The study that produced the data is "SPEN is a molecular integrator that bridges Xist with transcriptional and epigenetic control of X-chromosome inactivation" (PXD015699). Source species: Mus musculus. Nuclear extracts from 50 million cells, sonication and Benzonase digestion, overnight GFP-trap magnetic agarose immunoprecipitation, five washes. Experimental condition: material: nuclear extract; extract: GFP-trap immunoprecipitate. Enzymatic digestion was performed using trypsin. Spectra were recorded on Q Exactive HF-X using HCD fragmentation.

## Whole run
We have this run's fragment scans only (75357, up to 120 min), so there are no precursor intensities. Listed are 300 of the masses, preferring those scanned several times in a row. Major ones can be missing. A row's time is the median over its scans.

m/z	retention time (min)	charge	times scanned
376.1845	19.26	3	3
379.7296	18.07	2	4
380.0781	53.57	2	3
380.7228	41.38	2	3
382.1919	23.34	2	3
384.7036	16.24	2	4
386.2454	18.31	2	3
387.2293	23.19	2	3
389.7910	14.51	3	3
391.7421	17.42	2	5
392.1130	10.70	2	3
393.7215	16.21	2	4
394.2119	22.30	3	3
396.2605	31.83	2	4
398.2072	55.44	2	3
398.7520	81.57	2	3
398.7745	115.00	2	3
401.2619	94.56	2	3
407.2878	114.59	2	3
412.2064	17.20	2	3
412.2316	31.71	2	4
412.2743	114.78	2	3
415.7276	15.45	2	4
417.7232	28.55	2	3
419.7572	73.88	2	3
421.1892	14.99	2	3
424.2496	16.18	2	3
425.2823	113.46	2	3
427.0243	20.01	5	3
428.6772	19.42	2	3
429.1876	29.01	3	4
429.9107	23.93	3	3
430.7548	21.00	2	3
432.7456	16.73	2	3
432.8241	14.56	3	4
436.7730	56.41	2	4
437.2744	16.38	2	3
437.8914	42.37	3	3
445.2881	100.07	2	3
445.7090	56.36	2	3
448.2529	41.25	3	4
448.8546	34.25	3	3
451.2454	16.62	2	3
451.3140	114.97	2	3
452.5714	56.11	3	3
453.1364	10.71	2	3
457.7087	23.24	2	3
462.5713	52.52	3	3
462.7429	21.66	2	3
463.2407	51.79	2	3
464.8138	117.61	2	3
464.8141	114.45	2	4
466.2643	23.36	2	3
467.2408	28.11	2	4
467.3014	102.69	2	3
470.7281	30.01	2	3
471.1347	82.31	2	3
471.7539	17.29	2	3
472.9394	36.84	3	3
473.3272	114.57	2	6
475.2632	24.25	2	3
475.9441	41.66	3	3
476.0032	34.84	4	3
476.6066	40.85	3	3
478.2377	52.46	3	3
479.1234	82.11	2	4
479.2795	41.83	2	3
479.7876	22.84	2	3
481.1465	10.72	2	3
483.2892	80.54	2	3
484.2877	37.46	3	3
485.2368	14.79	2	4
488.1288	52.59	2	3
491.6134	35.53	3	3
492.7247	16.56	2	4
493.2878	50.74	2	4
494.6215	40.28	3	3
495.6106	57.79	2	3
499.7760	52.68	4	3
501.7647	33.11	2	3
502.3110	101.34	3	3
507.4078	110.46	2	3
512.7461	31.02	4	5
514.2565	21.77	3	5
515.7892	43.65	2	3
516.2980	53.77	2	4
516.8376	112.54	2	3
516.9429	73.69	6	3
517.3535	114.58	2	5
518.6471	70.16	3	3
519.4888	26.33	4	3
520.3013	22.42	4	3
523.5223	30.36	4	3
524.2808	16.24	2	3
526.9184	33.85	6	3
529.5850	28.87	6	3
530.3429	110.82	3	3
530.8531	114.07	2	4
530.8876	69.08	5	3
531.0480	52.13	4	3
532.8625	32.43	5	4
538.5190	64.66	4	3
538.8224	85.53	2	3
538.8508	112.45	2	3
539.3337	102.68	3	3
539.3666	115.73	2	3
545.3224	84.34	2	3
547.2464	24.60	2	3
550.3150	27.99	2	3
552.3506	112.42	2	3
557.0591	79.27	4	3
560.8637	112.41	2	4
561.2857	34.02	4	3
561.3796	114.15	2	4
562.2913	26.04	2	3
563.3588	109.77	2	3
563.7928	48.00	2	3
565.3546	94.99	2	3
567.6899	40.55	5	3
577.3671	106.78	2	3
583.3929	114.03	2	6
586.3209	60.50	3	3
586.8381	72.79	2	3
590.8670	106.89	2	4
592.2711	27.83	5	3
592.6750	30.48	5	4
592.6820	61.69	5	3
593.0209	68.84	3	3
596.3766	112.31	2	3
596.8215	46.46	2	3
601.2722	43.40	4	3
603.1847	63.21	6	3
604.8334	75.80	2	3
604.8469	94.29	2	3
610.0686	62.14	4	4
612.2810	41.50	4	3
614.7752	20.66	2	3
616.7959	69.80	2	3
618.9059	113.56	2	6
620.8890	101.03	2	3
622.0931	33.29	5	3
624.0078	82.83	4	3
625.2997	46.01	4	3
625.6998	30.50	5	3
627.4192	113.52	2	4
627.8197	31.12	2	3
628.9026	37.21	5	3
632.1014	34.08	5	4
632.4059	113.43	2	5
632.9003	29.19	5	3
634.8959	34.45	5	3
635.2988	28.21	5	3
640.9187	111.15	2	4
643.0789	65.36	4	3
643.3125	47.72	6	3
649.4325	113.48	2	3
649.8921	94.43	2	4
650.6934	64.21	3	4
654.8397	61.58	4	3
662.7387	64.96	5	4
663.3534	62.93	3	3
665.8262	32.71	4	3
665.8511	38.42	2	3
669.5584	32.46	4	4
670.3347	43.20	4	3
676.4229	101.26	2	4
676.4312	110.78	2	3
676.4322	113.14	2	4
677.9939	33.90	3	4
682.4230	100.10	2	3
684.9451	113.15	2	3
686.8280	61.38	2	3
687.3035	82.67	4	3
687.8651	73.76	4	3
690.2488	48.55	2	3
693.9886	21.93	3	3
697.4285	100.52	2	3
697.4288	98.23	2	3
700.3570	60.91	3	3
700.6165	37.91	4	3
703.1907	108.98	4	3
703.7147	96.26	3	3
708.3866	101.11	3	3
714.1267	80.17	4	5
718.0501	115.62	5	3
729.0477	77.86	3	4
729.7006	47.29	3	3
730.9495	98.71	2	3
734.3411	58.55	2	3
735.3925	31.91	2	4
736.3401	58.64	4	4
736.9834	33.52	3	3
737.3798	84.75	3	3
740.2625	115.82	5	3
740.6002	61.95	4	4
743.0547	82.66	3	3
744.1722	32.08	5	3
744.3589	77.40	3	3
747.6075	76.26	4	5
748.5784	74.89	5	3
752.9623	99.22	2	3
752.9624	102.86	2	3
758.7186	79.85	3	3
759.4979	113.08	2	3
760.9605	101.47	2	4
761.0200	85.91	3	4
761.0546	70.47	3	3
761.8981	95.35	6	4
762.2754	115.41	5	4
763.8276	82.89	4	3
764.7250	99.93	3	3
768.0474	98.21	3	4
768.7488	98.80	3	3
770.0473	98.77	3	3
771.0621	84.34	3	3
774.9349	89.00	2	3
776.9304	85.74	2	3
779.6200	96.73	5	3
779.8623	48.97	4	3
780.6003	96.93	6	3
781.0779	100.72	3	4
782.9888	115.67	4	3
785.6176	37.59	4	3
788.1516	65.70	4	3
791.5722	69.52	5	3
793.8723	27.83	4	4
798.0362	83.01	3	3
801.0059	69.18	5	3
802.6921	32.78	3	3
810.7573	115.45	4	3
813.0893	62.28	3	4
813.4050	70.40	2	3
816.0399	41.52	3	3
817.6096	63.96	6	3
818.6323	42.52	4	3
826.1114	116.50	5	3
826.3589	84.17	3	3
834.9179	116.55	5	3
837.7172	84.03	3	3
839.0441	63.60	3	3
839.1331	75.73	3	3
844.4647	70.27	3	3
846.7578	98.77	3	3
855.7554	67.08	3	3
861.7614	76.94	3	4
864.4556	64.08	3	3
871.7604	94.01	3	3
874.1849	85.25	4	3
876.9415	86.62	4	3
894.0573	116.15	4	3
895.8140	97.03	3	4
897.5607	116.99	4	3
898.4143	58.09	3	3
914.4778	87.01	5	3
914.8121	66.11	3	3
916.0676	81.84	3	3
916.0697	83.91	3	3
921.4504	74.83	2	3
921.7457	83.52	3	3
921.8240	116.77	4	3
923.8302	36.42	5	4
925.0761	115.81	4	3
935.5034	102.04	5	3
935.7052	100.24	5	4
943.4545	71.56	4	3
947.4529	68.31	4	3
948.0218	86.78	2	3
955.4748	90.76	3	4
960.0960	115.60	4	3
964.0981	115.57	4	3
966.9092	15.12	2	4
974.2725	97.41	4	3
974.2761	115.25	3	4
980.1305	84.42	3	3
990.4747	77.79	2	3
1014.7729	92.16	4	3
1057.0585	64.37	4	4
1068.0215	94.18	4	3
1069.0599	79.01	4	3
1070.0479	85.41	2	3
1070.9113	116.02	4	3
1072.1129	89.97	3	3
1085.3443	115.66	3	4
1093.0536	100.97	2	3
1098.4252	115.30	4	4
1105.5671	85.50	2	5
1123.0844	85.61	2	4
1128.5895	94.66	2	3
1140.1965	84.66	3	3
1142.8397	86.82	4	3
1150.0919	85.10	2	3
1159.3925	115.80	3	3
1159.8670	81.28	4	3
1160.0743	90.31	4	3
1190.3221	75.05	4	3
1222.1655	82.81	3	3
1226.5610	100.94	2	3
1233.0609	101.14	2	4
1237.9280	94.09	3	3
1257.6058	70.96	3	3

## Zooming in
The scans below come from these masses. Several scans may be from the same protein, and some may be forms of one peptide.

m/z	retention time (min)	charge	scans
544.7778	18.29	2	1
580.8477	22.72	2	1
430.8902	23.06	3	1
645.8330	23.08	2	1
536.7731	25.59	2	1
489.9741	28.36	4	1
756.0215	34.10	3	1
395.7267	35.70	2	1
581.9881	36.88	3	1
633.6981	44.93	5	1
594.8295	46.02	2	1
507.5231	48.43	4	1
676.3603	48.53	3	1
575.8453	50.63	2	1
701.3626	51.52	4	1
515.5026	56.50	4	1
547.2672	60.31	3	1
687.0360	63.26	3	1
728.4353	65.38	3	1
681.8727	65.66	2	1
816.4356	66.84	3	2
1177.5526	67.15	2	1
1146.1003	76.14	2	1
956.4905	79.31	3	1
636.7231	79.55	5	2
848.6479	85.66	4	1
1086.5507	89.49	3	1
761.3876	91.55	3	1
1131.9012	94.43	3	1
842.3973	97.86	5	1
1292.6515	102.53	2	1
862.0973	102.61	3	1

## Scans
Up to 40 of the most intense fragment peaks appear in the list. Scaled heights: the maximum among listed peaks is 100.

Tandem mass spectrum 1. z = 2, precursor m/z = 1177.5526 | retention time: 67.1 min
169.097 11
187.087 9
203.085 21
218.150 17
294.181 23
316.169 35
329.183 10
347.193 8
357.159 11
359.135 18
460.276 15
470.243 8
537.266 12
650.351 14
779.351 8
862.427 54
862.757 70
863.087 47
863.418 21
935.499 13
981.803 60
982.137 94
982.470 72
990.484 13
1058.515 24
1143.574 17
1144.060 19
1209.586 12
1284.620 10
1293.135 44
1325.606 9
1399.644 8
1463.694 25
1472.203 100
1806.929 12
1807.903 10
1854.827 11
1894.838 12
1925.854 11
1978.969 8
Plausible peptides: {"M[Oxidation]ALLASNSCFIRCNE[Dehydrated]AGDIEAK": 0.10, "M[Oxidation]ALLASNS[Dehydrated]CFIRCNEAGDIEAK": 0.10, "M[Oxidation]ALLASNSCFIRCNEAGD[Dehydrated]IEAK": 0.10, "M[Oxidation]ALLAS[Dehydrated]NSCFIRCNEAGDIEAK": 0.10, "something unlisted": 0.60}
Same sequence; the site is what is uncertain.
Protein: Protein FRG1 (Frg1, P97376), if the peptide is right
Peak assignments (first sequence): 218.150 y2; 460.276 y4; 1894.838 b18; 329.183 y3-H2O; 347.193 y3

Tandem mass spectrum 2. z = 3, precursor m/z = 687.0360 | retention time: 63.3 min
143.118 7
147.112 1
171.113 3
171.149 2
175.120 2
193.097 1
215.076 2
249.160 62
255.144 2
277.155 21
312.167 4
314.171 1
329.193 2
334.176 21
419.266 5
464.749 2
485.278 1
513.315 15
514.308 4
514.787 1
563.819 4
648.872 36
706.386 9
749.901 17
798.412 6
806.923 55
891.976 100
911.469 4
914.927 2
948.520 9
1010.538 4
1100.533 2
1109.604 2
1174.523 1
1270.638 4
Plausible peptides: {"YLGINSDGLVVGRSDAIGPR": 0.99}
Protein: Protein FRG1 (Frg1, P97376)
Peak assignments: 891.976 y18^2; 249.160 a2; 806.923 y16^2; 648.872 y13^2; 334.176 b3; 277.155 b2; 749.901 y15^2; 513.315 y5; 948.520 y19^2; 706.386 y14^2; 143.118 LG-CO internal; 798.412 y16-NH3^2; 911.469 y9-NH3; 1010.538 y10-NH3; 563.819 y11^2; 312.167 y3-NH3; 171.113 LG internal; 1109.604 y11-NH3; 175.120 y1; 255.144 y2-NH3; 464.749 y9^2; 329.193 y3

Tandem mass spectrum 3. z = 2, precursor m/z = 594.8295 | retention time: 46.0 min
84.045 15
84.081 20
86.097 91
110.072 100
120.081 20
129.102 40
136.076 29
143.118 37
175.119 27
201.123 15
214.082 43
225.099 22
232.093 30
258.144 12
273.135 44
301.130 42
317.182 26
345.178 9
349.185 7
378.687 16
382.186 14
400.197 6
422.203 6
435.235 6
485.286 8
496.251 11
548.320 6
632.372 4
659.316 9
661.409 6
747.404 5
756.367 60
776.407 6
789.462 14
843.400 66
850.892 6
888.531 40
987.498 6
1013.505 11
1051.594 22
Plausible peptides: {"HYVQLLYPR": 0.99}
Protein: BEN domain-containing protein 3 (Bend3, Q6PAL0)
Peak assignments: 110.072 immonium H; 86.097 immonium L/I; 273.135 a2; 301.130 b2; 888.531 y7; 136.076 immonium Y; 175.119 y1; 1051.594 y8; 84.045 immonium Q-NH3; 789.462 y6; 382.186 b3-H2O; 400.197 b3; 661.409 y5; 435.235 y3; 548.320 y4
Another precursor seems to contribute: SSGISPYFSSR (2+), giving 232.093 b3; 345.178 b4; 349.185 y3; 496.251 y4; 659.316 y5; 756.367 y6; 843.400 y7; 1013.505 y9

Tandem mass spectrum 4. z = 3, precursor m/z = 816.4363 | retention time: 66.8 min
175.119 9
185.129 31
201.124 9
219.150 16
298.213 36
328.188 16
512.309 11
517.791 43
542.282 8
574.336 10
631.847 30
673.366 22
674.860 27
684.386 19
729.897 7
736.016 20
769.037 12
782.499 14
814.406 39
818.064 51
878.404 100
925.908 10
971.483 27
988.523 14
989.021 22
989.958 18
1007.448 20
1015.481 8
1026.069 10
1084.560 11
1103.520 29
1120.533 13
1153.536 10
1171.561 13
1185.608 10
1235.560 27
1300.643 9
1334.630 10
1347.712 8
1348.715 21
Plausible peptides: {"RALVAIGTHDLDTLSGPFTYTAK": 0.90}
Protein: Phenylalanine--tRNA ligase beta subunit (Farsb, Q9WUA2)
Peak assignments: 517.791 b10^2; 631.847 b12^2; 971.483 y9; 673.366 b13-H2O^2; 782.499 b8; 1084.560 y10; 574.336 b11^2; 1185.608 y11; 1300.643 y12; 201.124 y2-NH3; 729.897 b14-H2O^2
Another precursor seems to contribute: AILVDLEPGTM[Oxidation]DSVR (2+), giving 175.119 y1; 185.129 b2; 298.213 b3; 512.309 b5; 878.404 y8; 1007.448 y9; 1120.533 y10; 1235.560 y11; 1334.630 y12

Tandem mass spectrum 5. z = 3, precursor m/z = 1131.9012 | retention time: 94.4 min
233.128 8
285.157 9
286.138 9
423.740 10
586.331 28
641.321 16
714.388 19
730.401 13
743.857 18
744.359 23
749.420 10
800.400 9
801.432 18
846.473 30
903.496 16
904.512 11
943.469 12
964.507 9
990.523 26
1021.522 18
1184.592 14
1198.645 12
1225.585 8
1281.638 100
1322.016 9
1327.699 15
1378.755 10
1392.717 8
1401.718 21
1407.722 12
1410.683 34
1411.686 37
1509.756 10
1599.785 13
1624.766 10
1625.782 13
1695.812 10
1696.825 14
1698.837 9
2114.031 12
Plausible peptides: {"NGLGQLGFHVNYEGIVADVEPYGYAWQAGLR": 0.90}
Protein: Signal-induced proliferation-associated 1-like protein 1 (Sipa1l1, Q8C0T5)
Peak assignments: 1281.638 y11; 1411.686 b13-H2O; 1410.683 y12; 744.359 b14^2 13C; 743.857 b14^2; 801.432 y7; 1021.522 y9; 641.321 y11^2; 1696.825 y15 13C; 1184.592 y10; 730.401 y6; 1625.782 y14 13C; 1599.785 b15; 1624.766 y14; 1509.756 y13; 1695.812 y15; 964.507 y8; 800.400 b15^2; 285.157 b3; 1698.837 b16; 286.138 VAD internal

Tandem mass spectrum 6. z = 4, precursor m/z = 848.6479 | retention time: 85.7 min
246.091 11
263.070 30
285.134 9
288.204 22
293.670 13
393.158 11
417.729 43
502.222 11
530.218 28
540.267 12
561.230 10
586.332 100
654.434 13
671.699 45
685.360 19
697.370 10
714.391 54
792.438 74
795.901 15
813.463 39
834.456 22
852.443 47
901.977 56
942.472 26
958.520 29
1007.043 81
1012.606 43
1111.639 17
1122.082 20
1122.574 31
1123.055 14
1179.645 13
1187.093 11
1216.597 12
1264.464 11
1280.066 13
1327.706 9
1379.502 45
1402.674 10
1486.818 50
Plausible peptides: {"NMFHPMDFEDDPLVLNEIREDLRVECSK": 0.90}
Protein: 17S U2 SnRNP complex component HTATSF1 (Htatsf1, Q8BGC0)
Peak assignments: 1007.043 y17^2; 901.977 y15^2; 852.443 y14^2; 1379.502 b11; 671.699 y17^3; 417.729 y7^2; 1122.574 y19^2 13C; 958.520 y16^2; 530.218 b4; 834.456 y7; 1122.082 y19^2; 795.901 y13^2; 393.158 b3; 1264.464 b10; 246.091 b2; 502.222 a4; 285.134 FH internal

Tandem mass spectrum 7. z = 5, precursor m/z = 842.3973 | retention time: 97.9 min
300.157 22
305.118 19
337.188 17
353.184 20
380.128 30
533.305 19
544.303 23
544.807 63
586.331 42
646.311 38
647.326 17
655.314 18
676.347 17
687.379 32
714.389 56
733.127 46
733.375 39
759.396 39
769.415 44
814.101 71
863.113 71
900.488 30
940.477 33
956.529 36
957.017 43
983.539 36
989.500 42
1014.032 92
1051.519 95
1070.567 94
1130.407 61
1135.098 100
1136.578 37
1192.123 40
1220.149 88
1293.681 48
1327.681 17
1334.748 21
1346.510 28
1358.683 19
Plausible peptides: {"TYTDEEFDELCFEFGLELDEITSEKQIISKEQGHGK": 0.90}
Protein: Phenylalanine--tRNA ligase beta subunit (Farsb, Q9WUA2)
Peak assignments: 1135.098 y20^2; 1070.567 y19^2; 1014.032 y18^2; 1220.149 y22^2; 1130.407 b9; 1293.681 y23^2; 956.529 y17^2; 983.539 y9; 380.128 CFE internal; 1346.510 b11; 300.157 GLE internal; 1334.748 y12-H2O; 655.314 y6; 676.347 y18^3

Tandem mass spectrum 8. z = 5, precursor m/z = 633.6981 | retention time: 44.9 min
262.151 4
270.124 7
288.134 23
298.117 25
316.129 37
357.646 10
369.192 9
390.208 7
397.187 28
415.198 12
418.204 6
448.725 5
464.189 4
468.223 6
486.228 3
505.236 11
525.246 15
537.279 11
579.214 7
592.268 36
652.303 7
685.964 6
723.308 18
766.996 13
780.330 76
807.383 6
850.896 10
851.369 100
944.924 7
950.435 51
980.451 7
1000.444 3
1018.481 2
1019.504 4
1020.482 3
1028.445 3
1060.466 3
Plausible peptides: unknown
A peptide near this m/z would explain some peaks: DGPHGDYQGGEGPGHDFRGGDFSSSDFQSR (5+), giving 262.151 y2; 390.208 y3; 464.189 b5; 537.279 y4; 579.214 b6; 652.303 y5; 1060.466 y9

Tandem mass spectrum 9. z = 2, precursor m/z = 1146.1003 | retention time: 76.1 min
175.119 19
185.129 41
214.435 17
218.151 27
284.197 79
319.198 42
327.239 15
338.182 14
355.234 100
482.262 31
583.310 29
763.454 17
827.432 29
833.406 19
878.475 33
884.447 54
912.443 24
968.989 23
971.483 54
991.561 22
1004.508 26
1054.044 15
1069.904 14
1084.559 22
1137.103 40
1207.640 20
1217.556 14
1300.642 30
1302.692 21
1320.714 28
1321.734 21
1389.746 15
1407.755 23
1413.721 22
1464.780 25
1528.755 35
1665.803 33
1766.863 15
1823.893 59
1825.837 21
Against scan 4, the neutral mass is about 156.10 Da lighter. The peaks in common include scan 4's y9, y10 and y12.
Plausible peptides: {"ALVAIGTHDLDTLSGPFTYTAK": 0.99}
Protein: Phenylalanine--tRNA ligase beta subunit (Farsb, Q9WUA2)
Peak assignments: 355.234 b4; 284.197 b3; 1823.893 y17; 971.483 y9; 884.447 y8; 319.198 y3; 185.129 b2; 1137.103 parent-H2O^2; 1528.755 y14; 878.475 b9; 1665.803 y15; 482.262 y4; 1300.642 y12; 583.310 y5; 827.432 y7; 1320.714 b13; 218.151 y2; 1004.508 y19^2; 1464.780 b15; 912.443 y17^2; 968.989 y18^2; 1407.755 b14; 1084.559 y10; 1413.721 y13; 991.561 b10; 1302.692 b13-H2O; 1207.640 b12; 833.406 y15^2; 763.454 b8; 327.239 a4; 1766.863 y16; 1389.746 b14-H2O; 1054.044 y20^2

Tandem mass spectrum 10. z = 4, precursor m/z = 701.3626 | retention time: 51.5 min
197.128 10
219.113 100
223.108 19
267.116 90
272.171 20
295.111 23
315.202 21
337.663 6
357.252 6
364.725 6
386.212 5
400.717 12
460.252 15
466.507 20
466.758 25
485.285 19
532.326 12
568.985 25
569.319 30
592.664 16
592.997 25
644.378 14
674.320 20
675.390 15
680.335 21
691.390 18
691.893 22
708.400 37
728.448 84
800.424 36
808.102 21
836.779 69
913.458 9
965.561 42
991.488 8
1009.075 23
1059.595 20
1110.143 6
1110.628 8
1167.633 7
Plausible peptides: {"YMSSDTTSPELREHLAQKPVFLPR": 0.90}
Protein: Paired amphipathic helix protein Sin3a (Sin3a, Q60520)
Peak assignments: 267.116 a2; 728.448 y6; 836.779 y22^3; 965.561 y16^2; 295.111 b2; 1009.075 y17^2; 1059.595 y18^2; 272.171 y2; 532.326 y4; 197.128 PV internal; 1167.633 y20^2; 364.725 y6^2

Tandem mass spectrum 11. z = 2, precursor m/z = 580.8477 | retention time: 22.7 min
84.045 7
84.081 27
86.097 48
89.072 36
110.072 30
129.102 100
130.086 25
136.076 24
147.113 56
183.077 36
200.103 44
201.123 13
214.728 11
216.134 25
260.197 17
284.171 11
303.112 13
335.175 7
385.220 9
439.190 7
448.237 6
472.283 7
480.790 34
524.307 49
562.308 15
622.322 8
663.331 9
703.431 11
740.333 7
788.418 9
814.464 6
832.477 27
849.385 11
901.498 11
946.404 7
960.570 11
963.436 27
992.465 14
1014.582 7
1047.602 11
Plausible peptides: {"ISKEDSKILK": 0.99}
Protein: Protein FRG1 (Frg1, P97376)
Peak assignments: 129.102 y1-H2O; 147.113 y1; 524.307 y9^2; 86.097 immonium L/I; 480.790 y8^2; 832.477 y7; 84.081 immonium K-NH3; 216.134 SK internal; 130.086 y1-NH3; 260.197 y2; 201.123 b2; 1047.602 y9; 901.498 b8; 703.431 y6; 960.570 y8; 788.418 b7; 1014.582 b9; 84.045 immonium E-H2O; 814.464 y7-H2O

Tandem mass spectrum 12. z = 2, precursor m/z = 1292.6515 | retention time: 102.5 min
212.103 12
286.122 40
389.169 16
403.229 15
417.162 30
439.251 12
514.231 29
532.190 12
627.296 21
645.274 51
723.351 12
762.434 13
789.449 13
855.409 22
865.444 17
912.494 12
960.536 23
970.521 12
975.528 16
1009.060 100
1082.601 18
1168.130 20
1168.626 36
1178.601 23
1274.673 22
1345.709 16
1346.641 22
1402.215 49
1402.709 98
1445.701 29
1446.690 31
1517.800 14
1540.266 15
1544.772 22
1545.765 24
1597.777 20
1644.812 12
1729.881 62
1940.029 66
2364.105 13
Plausible peptides: {"LDPGMMPLPDTAAGLEWSSLVNAAK": 0.90}
Protein: Signal-induced proliferation-associated 1-like protein 3 (Sipa1l3, G3X9J0)
Peak assignments: 1940.029 y19; 1729.881 y17; 645.274 b6; 286.122 PGM internal; 417.162 PGMM internal; 514.231 b5; 1178.601 y23^2; 855.409 b8; 1274.673 y12; 865.444 y17^2; 1345.709 y13; 975.528 y9; 403.229 y4; 1517.800 y15; 789.449 y8; 970.521 y19^2

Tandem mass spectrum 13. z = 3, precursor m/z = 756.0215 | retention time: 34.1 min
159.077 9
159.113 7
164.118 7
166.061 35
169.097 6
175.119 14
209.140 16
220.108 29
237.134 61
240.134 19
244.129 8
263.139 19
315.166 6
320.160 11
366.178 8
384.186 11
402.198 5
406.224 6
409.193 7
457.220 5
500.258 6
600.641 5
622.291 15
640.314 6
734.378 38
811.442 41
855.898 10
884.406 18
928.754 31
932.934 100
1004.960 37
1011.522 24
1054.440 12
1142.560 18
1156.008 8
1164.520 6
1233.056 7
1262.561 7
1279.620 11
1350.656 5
Plausible peptides: {"ASVGSPGGSSEAHMAEPTLSTHR": 0.99}
Protein: Signal-induced proliferation-associated 1-like protein 3 (Sipa1l3, G3X9J0)
Peak assignments: 932.934 y18^2; 811.442 y7; 1004.960 y20^2; 1011.522 y9; 240.134 b3-H2O; 884.406 y17^2; 1142.560 y10; 175.119 y1; 384.186 b5-H2O; 1279.620 y11; 855.898 y16^2; 159.077 b2; 244.129 SVG internal; 500.258 y4; 315.166 b4; 640.314 y11^2; 406.224 y7^2; 402.198 b5; 1350.656 y12

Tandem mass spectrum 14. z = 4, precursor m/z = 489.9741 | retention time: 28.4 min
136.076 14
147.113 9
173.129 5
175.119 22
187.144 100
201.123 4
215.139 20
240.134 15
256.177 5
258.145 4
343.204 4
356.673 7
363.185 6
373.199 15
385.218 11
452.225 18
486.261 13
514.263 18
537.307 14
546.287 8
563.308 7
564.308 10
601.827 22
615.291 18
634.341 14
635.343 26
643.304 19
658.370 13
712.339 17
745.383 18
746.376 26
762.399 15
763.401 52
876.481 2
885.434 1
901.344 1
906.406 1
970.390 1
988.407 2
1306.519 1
Plausible peptides: {"EKPEDMKENGSPYNYR": 0.90}
Protein: Signal-induced proliferation-associated 1-like protein 1 (Sipa1l1, Q8C0T5)
Peak assignments: 175.119 y1; 615.291 y4; 452.225 y3; 712.339 y5; 240.134 b2-H2O; 136.076 immonium Y; 356.673 y5^2; 258.145 b2

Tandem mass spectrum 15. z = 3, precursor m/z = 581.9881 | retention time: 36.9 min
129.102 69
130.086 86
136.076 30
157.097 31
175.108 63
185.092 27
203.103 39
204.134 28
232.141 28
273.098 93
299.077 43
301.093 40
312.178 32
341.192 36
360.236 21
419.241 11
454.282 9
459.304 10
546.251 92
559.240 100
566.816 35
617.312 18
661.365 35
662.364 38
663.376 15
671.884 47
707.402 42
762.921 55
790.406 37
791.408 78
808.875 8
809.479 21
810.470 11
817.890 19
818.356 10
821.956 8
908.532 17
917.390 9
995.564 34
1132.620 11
Plausible peptides: {"TTQAPLHSVVQQLHGK": 0.99}
Protein: Ribosomal protein S6 kinase alpha-1 (Rps6ka1, P18653)
Peak assignments: 130.086 y1-NH3; 129.102 y1-H2O; 175.108 a2; 762.921 y14-NH3^2; 671.884 y12^2; 707.402 y13^2; 203.103 b2; 341.192 y3; 566.816 y10^2; 995.564 y9; 204.134 y2; 185.092 b2-H2O; 908.532 y8; 663.376 y12-NH3^2; 419.241 APLH internal; 1132.620 y10; 454.282 y4; 821.956 y15^2

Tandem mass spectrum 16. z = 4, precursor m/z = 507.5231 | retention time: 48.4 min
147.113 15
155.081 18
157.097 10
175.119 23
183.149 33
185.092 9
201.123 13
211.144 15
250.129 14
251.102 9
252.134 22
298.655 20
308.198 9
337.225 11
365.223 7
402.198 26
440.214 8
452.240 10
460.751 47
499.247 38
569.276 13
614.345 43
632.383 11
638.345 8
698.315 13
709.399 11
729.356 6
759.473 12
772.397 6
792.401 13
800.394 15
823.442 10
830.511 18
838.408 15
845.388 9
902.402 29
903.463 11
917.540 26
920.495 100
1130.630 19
Plausible peptides: {"SKDAPPFGPPIPNGTTFRK": 0.99}
Protein: Signal-induced proliferation-associated 1-like protein 3 (Sipa1l3, G3X9J0)
Peak assignments: 920.495 y8; 460.751 y8^2; 614.345 y11^2; 499.247 b5; 183.149 PI-CO internal; 402.198 b4; 252.134 GPP internal; 298.655 b6^2; 1130.630 y10; 155.081 GP internal; 800.394 b8; 147.113 y1; 211.144 PI internal; 250.129 b5^2; 903.463 y8-NH3; 709.399 y6; 452.240 y8-NH3^2; 823.442 y7; 308.198 PPI internal; 772.397 a8

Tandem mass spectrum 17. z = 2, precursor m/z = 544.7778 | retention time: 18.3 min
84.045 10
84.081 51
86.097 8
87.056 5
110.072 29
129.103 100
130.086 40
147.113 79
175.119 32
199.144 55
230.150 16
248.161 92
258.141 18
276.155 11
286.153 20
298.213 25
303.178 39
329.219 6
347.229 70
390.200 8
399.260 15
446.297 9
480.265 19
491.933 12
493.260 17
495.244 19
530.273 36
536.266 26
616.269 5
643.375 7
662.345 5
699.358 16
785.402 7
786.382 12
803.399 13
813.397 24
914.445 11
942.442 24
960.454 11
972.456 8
Plausible peptides: {"VWREQNEK": 0.99}
Protein: Paired amphipathic helix protein Sin3a (Sin3a, Q60520)
Peak assignments: 129.103 y1-H2O; 147.113 y1; 84.081 immonium K-NH3; 130.086 y1-NH3; 536.266 parent-NH3^2; 813.397 b6; 942.442 b7; 286.153 b2; 495.244 y7^2; 258.141 y2-H2O; 699.358 b5; 803.399 y6; 786.382 y6-NH3; 914.445 a7; 276.155 y2; 84.045 immonium E-H2O; 390.200 y3; 972.456 y7-NH3; 785.402 a6; 87.056 immonium N

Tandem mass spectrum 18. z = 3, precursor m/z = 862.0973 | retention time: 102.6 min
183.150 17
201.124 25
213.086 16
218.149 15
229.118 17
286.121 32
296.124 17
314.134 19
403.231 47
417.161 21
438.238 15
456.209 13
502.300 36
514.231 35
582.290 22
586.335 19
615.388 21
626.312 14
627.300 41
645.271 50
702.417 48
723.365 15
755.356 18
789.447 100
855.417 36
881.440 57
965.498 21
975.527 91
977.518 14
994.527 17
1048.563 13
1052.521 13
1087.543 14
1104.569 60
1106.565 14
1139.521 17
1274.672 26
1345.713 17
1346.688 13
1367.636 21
Same neutral mass as scan 12, at another charge and at about the same time. Shared peaks include that scan's b5, b6, b8, y4, y8, y9, y12 and y13.
Plausible peptides: {"LDPGMMPLPDTAAGLEWSSLVNAAK": 0.99}
Protein: Signal-induced proliferation-associated 1-like protein 3 (Sipa1l3, G3X9J0)
Peak assignments: 789.447 y8; 975.527 y9; 1104.569 y10; 645.271 b6; 702.417 y7; 403.231 y4; 627.300 PGMMPL internal; 855.417 b8; 502.300 y5; 514.231 b5; 286.121 PGM internal; 1274.672 y12; 201.124 a2; 417.161 PGMM internal; 615.388 y6; 1367.636 b14; 314.134 PDT internal; 1345.713 y13; 296.124 PDT-H2O internal; 229.118 b2; 213.086 DP internal; 218.149 y2; 1087.543 y10-NH3; 456.209 PDTAA internal

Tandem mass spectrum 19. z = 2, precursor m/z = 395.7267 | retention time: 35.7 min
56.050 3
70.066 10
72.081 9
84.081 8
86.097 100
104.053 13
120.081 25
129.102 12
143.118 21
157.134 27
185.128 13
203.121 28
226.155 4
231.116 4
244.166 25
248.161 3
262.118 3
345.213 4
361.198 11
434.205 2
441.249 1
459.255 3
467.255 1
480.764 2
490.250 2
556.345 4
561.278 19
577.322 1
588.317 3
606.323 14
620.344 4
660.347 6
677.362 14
Plausible peptides: {"LAFNTPK": 0.99}
Protein: Signal-induced proliferation-associated 1-like protein 1 (Sipa1l1, Q8C0T5)
Peak assignments: 86.097 immonium L/I; 157.134 a2; 120.081 immonium F; 244.166 y2; 606.323 y5; 677.362 y6; 185.128 b2; 129.102 y1-H2O; 70.066 immonium P; 84.081 immonium K-NH3; 345.213 y3; 226.155 y2-H2O; 459.255 y4; 262.118 FN internal; 588.317 y5-H2O; 434.205 AFNT internal; 441.249 y4-H2O

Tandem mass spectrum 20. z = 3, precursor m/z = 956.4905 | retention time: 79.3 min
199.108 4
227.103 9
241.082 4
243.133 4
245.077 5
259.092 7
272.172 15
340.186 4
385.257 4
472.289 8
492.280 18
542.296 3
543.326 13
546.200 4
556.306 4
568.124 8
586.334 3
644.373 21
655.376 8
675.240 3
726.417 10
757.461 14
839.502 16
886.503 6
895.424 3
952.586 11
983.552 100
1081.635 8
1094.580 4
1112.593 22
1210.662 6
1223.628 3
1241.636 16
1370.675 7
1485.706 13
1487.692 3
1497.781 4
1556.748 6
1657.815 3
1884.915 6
Plausible peptides: {"IKQADVALLEETADEEEPELTASLPR": 0.99}
Protein: E3 ubiquitin-protein ligase TRIM32 (Trim32, Q8CH72)
Peak assignments: 983.552 y9; 1112.593 y10; 644.373 y6; 492.280 y9^2; 1241.636 y11; 839.502 b8; 272.172 y2; 757.461 y7; 1485.706 y13; 543.326 y5; 952.586 b9; 726.417 b7; 227.103 EP internal; 472.289 y4; 655.376 b6; 1081.635 b10; 1370.675 y12; 259.092 EE internal; 886.503 y8; 1884.915 b17; 1210.662 b11; 1556.748 y14; 245.077 DE internal; 385.257 y3; 340.186 PEL internal; 241.082 EE-H2O internal; 243.133 LE internal; 556.306 b5; 1094.580 y10-H2O; 1497.781 b14; 199.108 EP-CO internal; 1223.628 y11-H2O; 1657.815 y15

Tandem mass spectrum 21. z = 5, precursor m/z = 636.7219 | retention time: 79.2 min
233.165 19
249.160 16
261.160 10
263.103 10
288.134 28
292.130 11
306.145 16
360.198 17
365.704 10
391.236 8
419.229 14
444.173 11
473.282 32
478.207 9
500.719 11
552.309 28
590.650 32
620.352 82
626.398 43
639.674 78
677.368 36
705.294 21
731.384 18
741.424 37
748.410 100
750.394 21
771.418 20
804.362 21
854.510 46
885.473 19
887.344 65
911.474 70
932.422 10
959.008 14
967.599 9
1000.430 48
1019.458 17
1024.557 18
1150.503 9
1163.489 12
Plausible peptides: {"SFAHFDVQSMLFDLNEAAANRVSVAQRR": 0.90}
Protein: Signal-induced proliferation-associated 1-like protein 3 (Sipa1l3, G3X9J0)
Peak assignments: 639.674 y17^3; 677.368 y18^3; 590.650 y16^3; 552.309 y15^3; 288.134 b3-H2O; 705.294 b6; 804.362 b7; 771.418 y14^2; 885.473 y16^2; 1019.458 b9; 306.145 b3; 959.008 y17^2; 932.422 b8; 1150.503 b10
Another precursor seems to contribute: GNHMDFGQLYQFLNAR (3+), giving 360.198 y3; 473.282 y4; 620.352 y5; 748.410 y6; 887.344 b8; 911.474 y7; 1000.430 b9; 1024.557 y8; 1163.489 b10

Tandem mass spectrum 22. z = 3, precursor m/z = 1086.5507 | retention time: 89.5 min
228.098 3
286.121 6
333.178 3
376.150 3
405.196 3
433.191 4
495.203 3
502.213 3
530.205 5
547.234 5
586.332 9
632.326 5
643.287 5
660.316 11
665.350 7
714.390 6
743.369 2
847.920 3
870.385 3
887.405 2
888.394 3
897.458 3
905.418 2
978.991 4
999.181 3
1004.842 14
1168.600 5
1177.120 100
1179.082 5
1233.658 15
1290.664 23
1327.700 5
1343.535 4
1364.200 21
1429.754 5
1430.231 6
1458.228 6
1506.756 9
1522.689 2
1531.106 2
Plausible peptides: {"GSTPGMFNLPVSLYVTSQSEVLVADRGNYR": 0.90}
Protein: E3 ubiquitin-protein ligase TRIM32 (Trim32, Q8CH72)
Peak assignments: 1177.120 y21^2; 1290.664 y23^2; 1364.200 y24^2; 1233.658 y22^2; 1004.842 y27^3; 660.316 PGMFNL internal; 1506.756 y13; 665.350 y5; 1458.228 y26^2; 286.121 PGM internal; 1168.600 y21-NH3^2; 1429.754 y25^2; 547.234 PGMFN internal; 978.991 y17^2; 433.191 PGMF internal; 228.098 b3-H2O; 888.394 b9-NH3; 333.178 y5^2; 847.920 y15^2; 897.458 y16^2; 887.405 b9-H2O; 905.418 b9

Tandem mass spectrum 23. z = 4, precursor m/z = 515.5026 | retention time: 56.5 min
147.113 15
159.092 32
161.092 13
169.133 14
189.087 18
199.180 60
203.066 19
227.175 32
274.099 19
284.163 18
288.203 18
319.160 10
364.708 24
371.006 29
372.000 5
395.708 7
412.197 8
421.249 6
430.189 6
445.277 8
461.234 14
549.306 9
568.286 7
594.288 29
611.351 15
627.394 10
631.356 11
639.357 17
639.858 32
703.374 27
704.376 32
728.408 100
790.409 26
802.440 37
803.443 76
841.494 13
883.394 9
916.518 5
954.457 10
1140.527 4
Plausible peptides: {"SDAIGPREQWEPVFQDGK": 0.90}
Protein: Protein FRG1 (Frg1, P97376)
Peak assignments: 159.092 immonium W; 594.288 y5; 790.409 y7; 203.066 b2; 147.113 y1; 954.457 b9; 319.160 y3; 395.708 y7^2; 430.189 y4-NH3
Another precursor seems to contribute: TSLPWQGLK (2+), giving 189.087 b2; 445.277 y4; 631.356 y5; 728.408 y6; 841.494 y7

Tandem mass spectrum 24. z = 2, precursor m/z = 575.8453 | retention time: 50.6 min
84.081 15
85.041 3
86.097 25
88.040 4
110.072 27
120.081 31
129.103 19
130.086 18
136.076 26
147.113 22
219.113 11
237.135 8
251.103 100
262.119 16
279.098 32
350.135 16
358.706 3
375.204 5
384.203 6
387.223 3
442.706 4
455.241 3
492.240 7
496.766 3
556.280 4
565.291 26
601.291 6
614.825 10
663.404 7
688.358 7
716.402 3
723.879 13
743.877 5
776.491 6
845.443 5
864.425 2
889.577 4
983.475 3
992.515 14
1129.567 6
Plausible peptides: {"FNLISLTSKK": 0.90}
Protein: Signal-induced proliferation-associated 1-like protein 3 (Sipa1l3, G3X9J0)
Peak assignments: 120.081 immonium F; 86.097 immonium L/I; 147.113 y1; 129.103 y1-H2O; 130.086 y1-NH3; 262.119 b2; 84.081 immonium K-NH3; 663.404 y6; 776.491 y7; 375.204 b3; 889.577 y8

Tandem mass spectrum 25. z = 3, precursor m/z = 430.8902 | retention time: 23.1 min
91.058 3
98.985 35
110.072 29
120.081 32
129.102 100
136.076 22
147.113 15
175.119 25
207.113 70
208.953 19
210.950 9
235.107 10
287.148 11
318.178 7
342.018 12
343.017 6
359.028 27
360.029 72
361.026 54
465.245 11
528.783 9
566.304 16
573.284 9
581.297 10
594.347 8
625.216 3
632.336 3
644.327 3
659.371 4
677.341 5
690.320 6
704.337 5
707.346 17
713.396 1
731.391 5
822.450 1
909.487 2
Plausible peptides: {"SFFSKQPAHNK": 0.99}
Protein: Signal-induced proliferation-associated 1-like protein 3 (Sipa1l3, G3X9J0)
Peak assignments: 129.102 y1-H2O; 207.113 a2; 120.081 immonium F; 110.072 immonium H; 707.346 b6-H2O; 566.304 y5; 147.113 y1; 235.107 b2; 528.783 y9^2; 677.341 y6-NH3; 909.487 y8; 822.450 y7

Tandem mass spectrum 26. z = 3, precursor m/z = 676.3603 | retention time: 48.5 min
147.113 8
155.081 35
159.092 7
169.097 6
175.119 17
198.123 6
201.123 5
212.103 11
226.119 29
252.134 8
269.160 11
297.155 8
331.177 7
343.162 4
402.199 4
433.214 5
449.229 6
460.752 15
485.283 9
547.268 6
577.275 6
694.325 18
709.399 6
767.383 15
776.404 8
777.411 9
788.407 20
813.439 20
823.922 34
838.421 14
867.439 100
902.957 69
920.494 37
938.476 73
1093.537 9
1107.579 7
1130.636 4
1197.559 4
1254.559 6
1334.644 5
The same neutral mass as scan 16, in a different charge state and at about the same time. Recurring here: that scan's b4, y1, y6, y8, y8^2 and y10.
Plausible peptides: {"SKDAPPFGPPIPNGTTFRK": 0.90}
Protein: Signal-induced proliferation-associated 1-like protein 3 (Sipa1l3, G3X9J0)
Peak assignments: 920.494 y8; 813.439 y15^2; 460.752 y8^2; 147.113 y1; 1107.579 b11; 709.399 y6; 198.123 b2-H2O; 449.229 b9^2; 402.199 b4; 1130.636 y10

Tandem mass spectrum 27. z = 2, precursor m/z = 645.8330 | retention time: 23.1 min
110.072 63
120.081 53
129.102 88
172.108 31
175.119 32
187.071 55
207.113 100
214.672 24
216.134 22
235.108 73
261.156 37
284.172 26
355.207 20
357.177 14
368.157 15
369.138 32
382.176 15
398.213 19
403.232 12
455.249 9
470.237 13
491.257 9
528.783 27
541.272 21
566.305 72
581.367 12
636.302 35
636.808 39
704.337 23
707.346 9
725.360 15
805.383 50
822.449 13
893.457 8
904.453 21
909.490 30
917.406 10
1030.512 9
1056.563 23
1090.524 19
The same neutral mass as scan 25, in a different charge state and at about the same time. Recurring here: scan 25's b2, y5, y8 and y9^2.
Plausible peptides: {"SFFSKQPAHNK": 0.99}
Protein: Signal-induced proliferation-associated 1-like protein 3 (Sipa1l3, G3X9J0)
Peak assignments: 207.113 a2; 129.102 y1-H2O; 235.108 b2; 566.305 y5; 110.072 immonium H; 120.081 immonium F; 805.383 b7-NH3; 261.156 y2; 909.490 y8; 528.783 y9^2; 1056.563 y9; 216.134 SK internal; 398.213 y3; 382.176 b3; 725.360 b6; 455.249 y8^2; 1030.512 b9; 707.346 b6-H2O; 893.457 b8

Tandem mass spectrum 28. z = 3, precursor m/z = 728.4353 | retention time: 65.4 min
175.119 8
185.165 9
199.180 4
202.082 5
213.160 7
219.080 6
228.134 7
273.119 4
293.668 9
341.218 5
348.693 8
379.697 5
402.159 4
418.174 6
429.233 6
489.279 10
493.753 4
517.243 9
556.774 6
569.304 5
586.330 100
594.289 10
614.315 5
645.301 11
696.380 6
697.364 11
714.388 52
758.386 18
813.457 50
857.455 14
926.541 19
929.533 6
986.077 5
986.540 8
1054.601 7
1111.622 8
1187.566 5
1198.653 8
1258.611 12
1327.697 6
Plausible peptides: {"LVITEETAKVRPFAVAAVLR": 0.60, "something unlisted": 0.40}
Protein: Phenylalanine--tRNA ligase beta subunit (Farsb, Q9WUA2), if the peptide is right
Peak assignments: 926.541 y9-NH3; 857.455 b8; 185.165 a2; 175.119 y1; 213.160 b2; 929.533 y17^2; 986.077 y18^2

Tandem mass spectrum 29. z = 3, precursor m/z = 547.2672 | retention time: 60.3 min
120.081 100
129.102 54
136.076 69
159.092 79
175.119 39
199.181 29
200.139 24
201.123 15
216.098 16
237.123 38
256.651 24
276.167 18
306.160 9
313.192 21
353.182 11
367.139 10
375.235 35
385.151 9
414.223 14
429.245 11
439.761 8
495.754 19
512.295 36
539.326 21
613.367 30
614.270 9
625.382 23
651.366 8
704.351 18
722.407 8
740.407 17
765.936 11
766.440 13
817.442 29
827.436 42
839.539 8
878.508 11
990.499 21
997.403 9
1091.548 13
Plausible peptides: {"QSWFTYSDLHVTR": 0.99}
Protein: Ubiquitin carboxyl-terminal hydrolase 26 (Usp26, Q99MX1)
Peak assignments: 120.081 immonium F; 159.092 immonium W; 136.076 immonium Y; 827.436 y7; 175.119 y1; 512.295 y4; 375.235 y3; 256.651 y4^2; 625.382 y5; 990.499 y8; 313.192 y5^2; 495.754 y8^2; 276.167 y2; 740.407 y6; 216.098 b2; 201.123 VT internal; 414.223 y7^2; 1091.548 y9; 385.151 b3-NH3; 997.403 b8-H2O

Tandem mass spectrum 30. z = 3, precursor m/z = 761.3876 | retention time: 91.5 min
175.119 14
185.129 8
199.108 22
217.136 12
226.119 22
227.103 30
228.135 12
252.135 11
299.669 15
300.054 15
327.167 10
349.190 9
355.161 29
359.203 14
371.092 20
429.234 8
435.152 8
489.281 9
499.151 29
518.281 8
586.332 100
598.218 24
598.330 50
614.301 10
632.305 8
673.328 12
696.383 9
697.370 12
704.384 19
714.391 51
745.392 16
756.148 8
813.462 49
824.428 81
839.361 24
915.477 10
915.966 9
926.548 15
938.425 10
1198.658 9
Plausible peptides: not identified

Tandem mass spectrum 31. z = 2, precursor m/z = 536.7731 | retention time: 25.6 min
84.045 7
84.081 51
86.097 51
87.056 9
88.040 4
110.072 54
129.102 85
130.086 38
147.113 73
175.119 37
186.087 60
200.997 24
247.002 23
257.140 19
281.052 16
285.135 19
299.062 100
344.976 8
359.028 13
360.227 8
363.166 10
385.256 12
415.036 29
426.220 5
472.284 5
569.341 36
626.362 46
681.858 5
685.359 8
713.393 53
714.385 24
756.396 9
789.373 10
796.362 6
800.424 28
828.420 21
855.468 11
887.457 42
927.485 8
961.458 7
Plausible peptides: {"ANSSSGPSPLR": 0.99}
Protein: BEN domain-containing protein 3 (Bend3, Q6PAL0)
Peak assignments: 186.087 b2; 713.393 y7; 86.097 immonium L/I; 626.362 y6; 887.457 y9; 175.119 y1; 569.341 y5; 800.424 y8; 385.256 y3; 87.056 immonium N; 472.284 y4

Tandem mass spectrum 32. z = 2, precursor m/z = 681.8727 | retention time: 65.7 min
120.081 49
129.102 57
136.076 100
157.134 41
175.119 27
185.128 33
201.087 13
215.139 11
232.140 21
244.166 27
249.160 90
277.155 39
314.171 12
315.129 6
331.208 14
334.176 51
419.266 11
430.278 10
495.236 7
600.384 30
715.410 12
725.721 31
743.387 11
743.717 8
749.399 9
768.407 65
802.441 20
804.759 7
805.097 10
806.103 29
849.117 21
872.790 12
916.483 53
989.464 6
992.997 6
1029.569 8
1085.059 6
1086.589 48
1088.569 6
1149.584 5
Compared with scan 2, the neutral mass is about 696.36 Da lighter. The peaks in common include scan 2's b2, b3 and y1.
Plausible peptides: {"YLGINSDGLVVGR": 0.99}
Protein: Protein FRG1 (Frg1, P97376)
Peak assignments: 136.076 immonium Y; 249.160 a2; 916.483 y9; 334.176 b3; 1086.589 y11; 277.155 b2; 600.384 y6; 175.119 y1; 232.140 y2; 802.441 y8; 331.208 y3; 715.410 y7; 430.278 y4; 1029.569 y10

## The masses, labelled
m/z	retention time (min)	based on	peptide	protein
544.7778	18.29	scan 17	VWREQNEK	Sin3a
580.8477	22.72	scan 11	ISKEDSKILK	Frg1
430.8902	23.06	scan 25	SFFSKQPAHNK	Sipa1l3
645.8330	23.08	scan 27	SFFSKQPAHNK	Sipa1l3
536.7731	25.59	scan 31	ANSSSGPSPLR	Bend3
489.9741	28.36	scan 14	EKPEDMKENGSPYNYR	Sipa1l1
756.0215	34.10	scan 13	ASVGSPGGSSEAHMAEPTLSTHR	Sipa1l3
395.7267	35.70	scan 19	LAFNTPK	Sipa1l1
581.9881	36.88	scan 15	TTQAPLHSVVQQLHGK	Rps6ka1
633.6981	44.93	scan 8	not assigned	-
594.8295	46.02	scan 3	HYVQLLYPR	Bend3
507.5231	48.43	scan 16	SKDAPPFGPPIPNGTTFRK	Sipa1l3
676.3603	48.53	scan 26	SKDAPPFGPPIPNGTTFRK	Sipa1l3
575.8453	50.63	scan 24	FNLISLTSKK	Sipa1l3
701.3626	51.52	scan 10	YMSSDTTSPELREHLAQKPVFLPR	Sin3a
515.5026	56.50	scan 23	SDAIGPREQWEPVFQDGK	Frg1
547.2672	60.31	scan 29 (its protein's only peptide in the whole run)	QSWFTYSDLHVTR	Usp26 (rests on one peptide)
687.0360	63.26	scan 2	YLGINSDGLVVGRSDAIGPR	Frg1
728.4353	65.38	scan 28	LVITEETAKVRPFAVAAVLR (uncertain)	Farsb, if the peptide is right
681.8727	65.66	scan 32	YLGINSDGLVVGR	Frg1
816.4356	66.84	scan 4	RALVAIGTHDLDTLSGPFTYTAK	Farsb
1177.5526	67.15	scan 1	M[Oxidation]ALLASNSCFIRCNE[Dehydrated]AGDIEAK (only a guess)	Frg1, if the peptide is right
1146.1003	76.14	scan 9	ALVAIGTHDLDTLSGPFTYTAK	Farsb
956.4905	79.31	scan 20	IKQADVALLEETADEEEPELTASLPR	Trim32
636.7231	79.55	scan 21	SFAHFDVQSMLFDLNEAAANRVSVAQRR	Sipa1l3
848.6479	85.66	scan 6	NMFHPMDFEDDPLVLNEIREDLRVECSK	Htatsf1
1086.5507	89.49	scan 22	GSTPGMFNLPVSLYVTSQSEVLVADRGNYR	Trim32
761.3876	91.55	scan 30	not assigned	-
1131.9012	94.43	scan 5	NGLGQLGFHVNYEGIVADVEPYGYAWQAGLR	Sipa1l1
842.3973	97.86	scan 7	TYTDEEFDELCFEFGLELDEITSEKQIISKEQGHGK	Farsb
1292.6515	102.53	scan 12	LDPGMMPLPDTAAGLEWSSLVNAAK	Sipa1l3
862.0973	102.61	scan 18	LDPGMMPLPDTAAGLEWSSLVNAAK	Sipa1l3

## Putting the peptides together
- Scans 2, 11, 23 and 32: 4 peptides of Protein FRG1 (Frg1, P97376). These scans cover residues 116-146 and 223-232 of its 258 residues. Scan 1 may belong here too.
- Scans 3 and 31: 2 peptides of BEN domain-containing protein 3 (Bend3, Q6PAL0). These scans cover residues 157-167 and 613-621 of its 825 residues.
- Scans 4, 7 and 9: 3 peptides of Phenylalanine--tRNA ligase beta subunit (Farsb, Q9WUA2). These scans cover residues 18-53 and 154-176 of its 589 residues. Scan 28 may belong here too.
- Scans 5, 14 and 19: 3 peptides of Signal-induced proliferation-associated 1-like protein 1 (Sipa1l1, Q8C0T5). These scans cover residues 521-536, 588-594 and 959-989 of its 1782 residues.
- Scans 10 and 17: 2 peptides of Paired amphipathic helix protein Sin3a (Sin3a, Q60520). These scans cover residues 717-724 and 1106-1129 of its 1274 residues.
- Scans 12, 13, 16, 18, 21, 24, 25, 26 and 27: 6 peptides of Signal-induced proliferation-associated 1-like protein 3 (Sipa1l3, G3X9J0). These scans cover residues 332-359, 440-462, 764-782, 838-847, 1438-1448 and 1629-1653 of its 1776 residues.
- Scans 20 and 22: 2 peptides of E3 ubiquitin-protein ligase TRIM32 (Trim32, Q8CH72). These scans cover residues 247-272 and 367-396 of its 655 residues.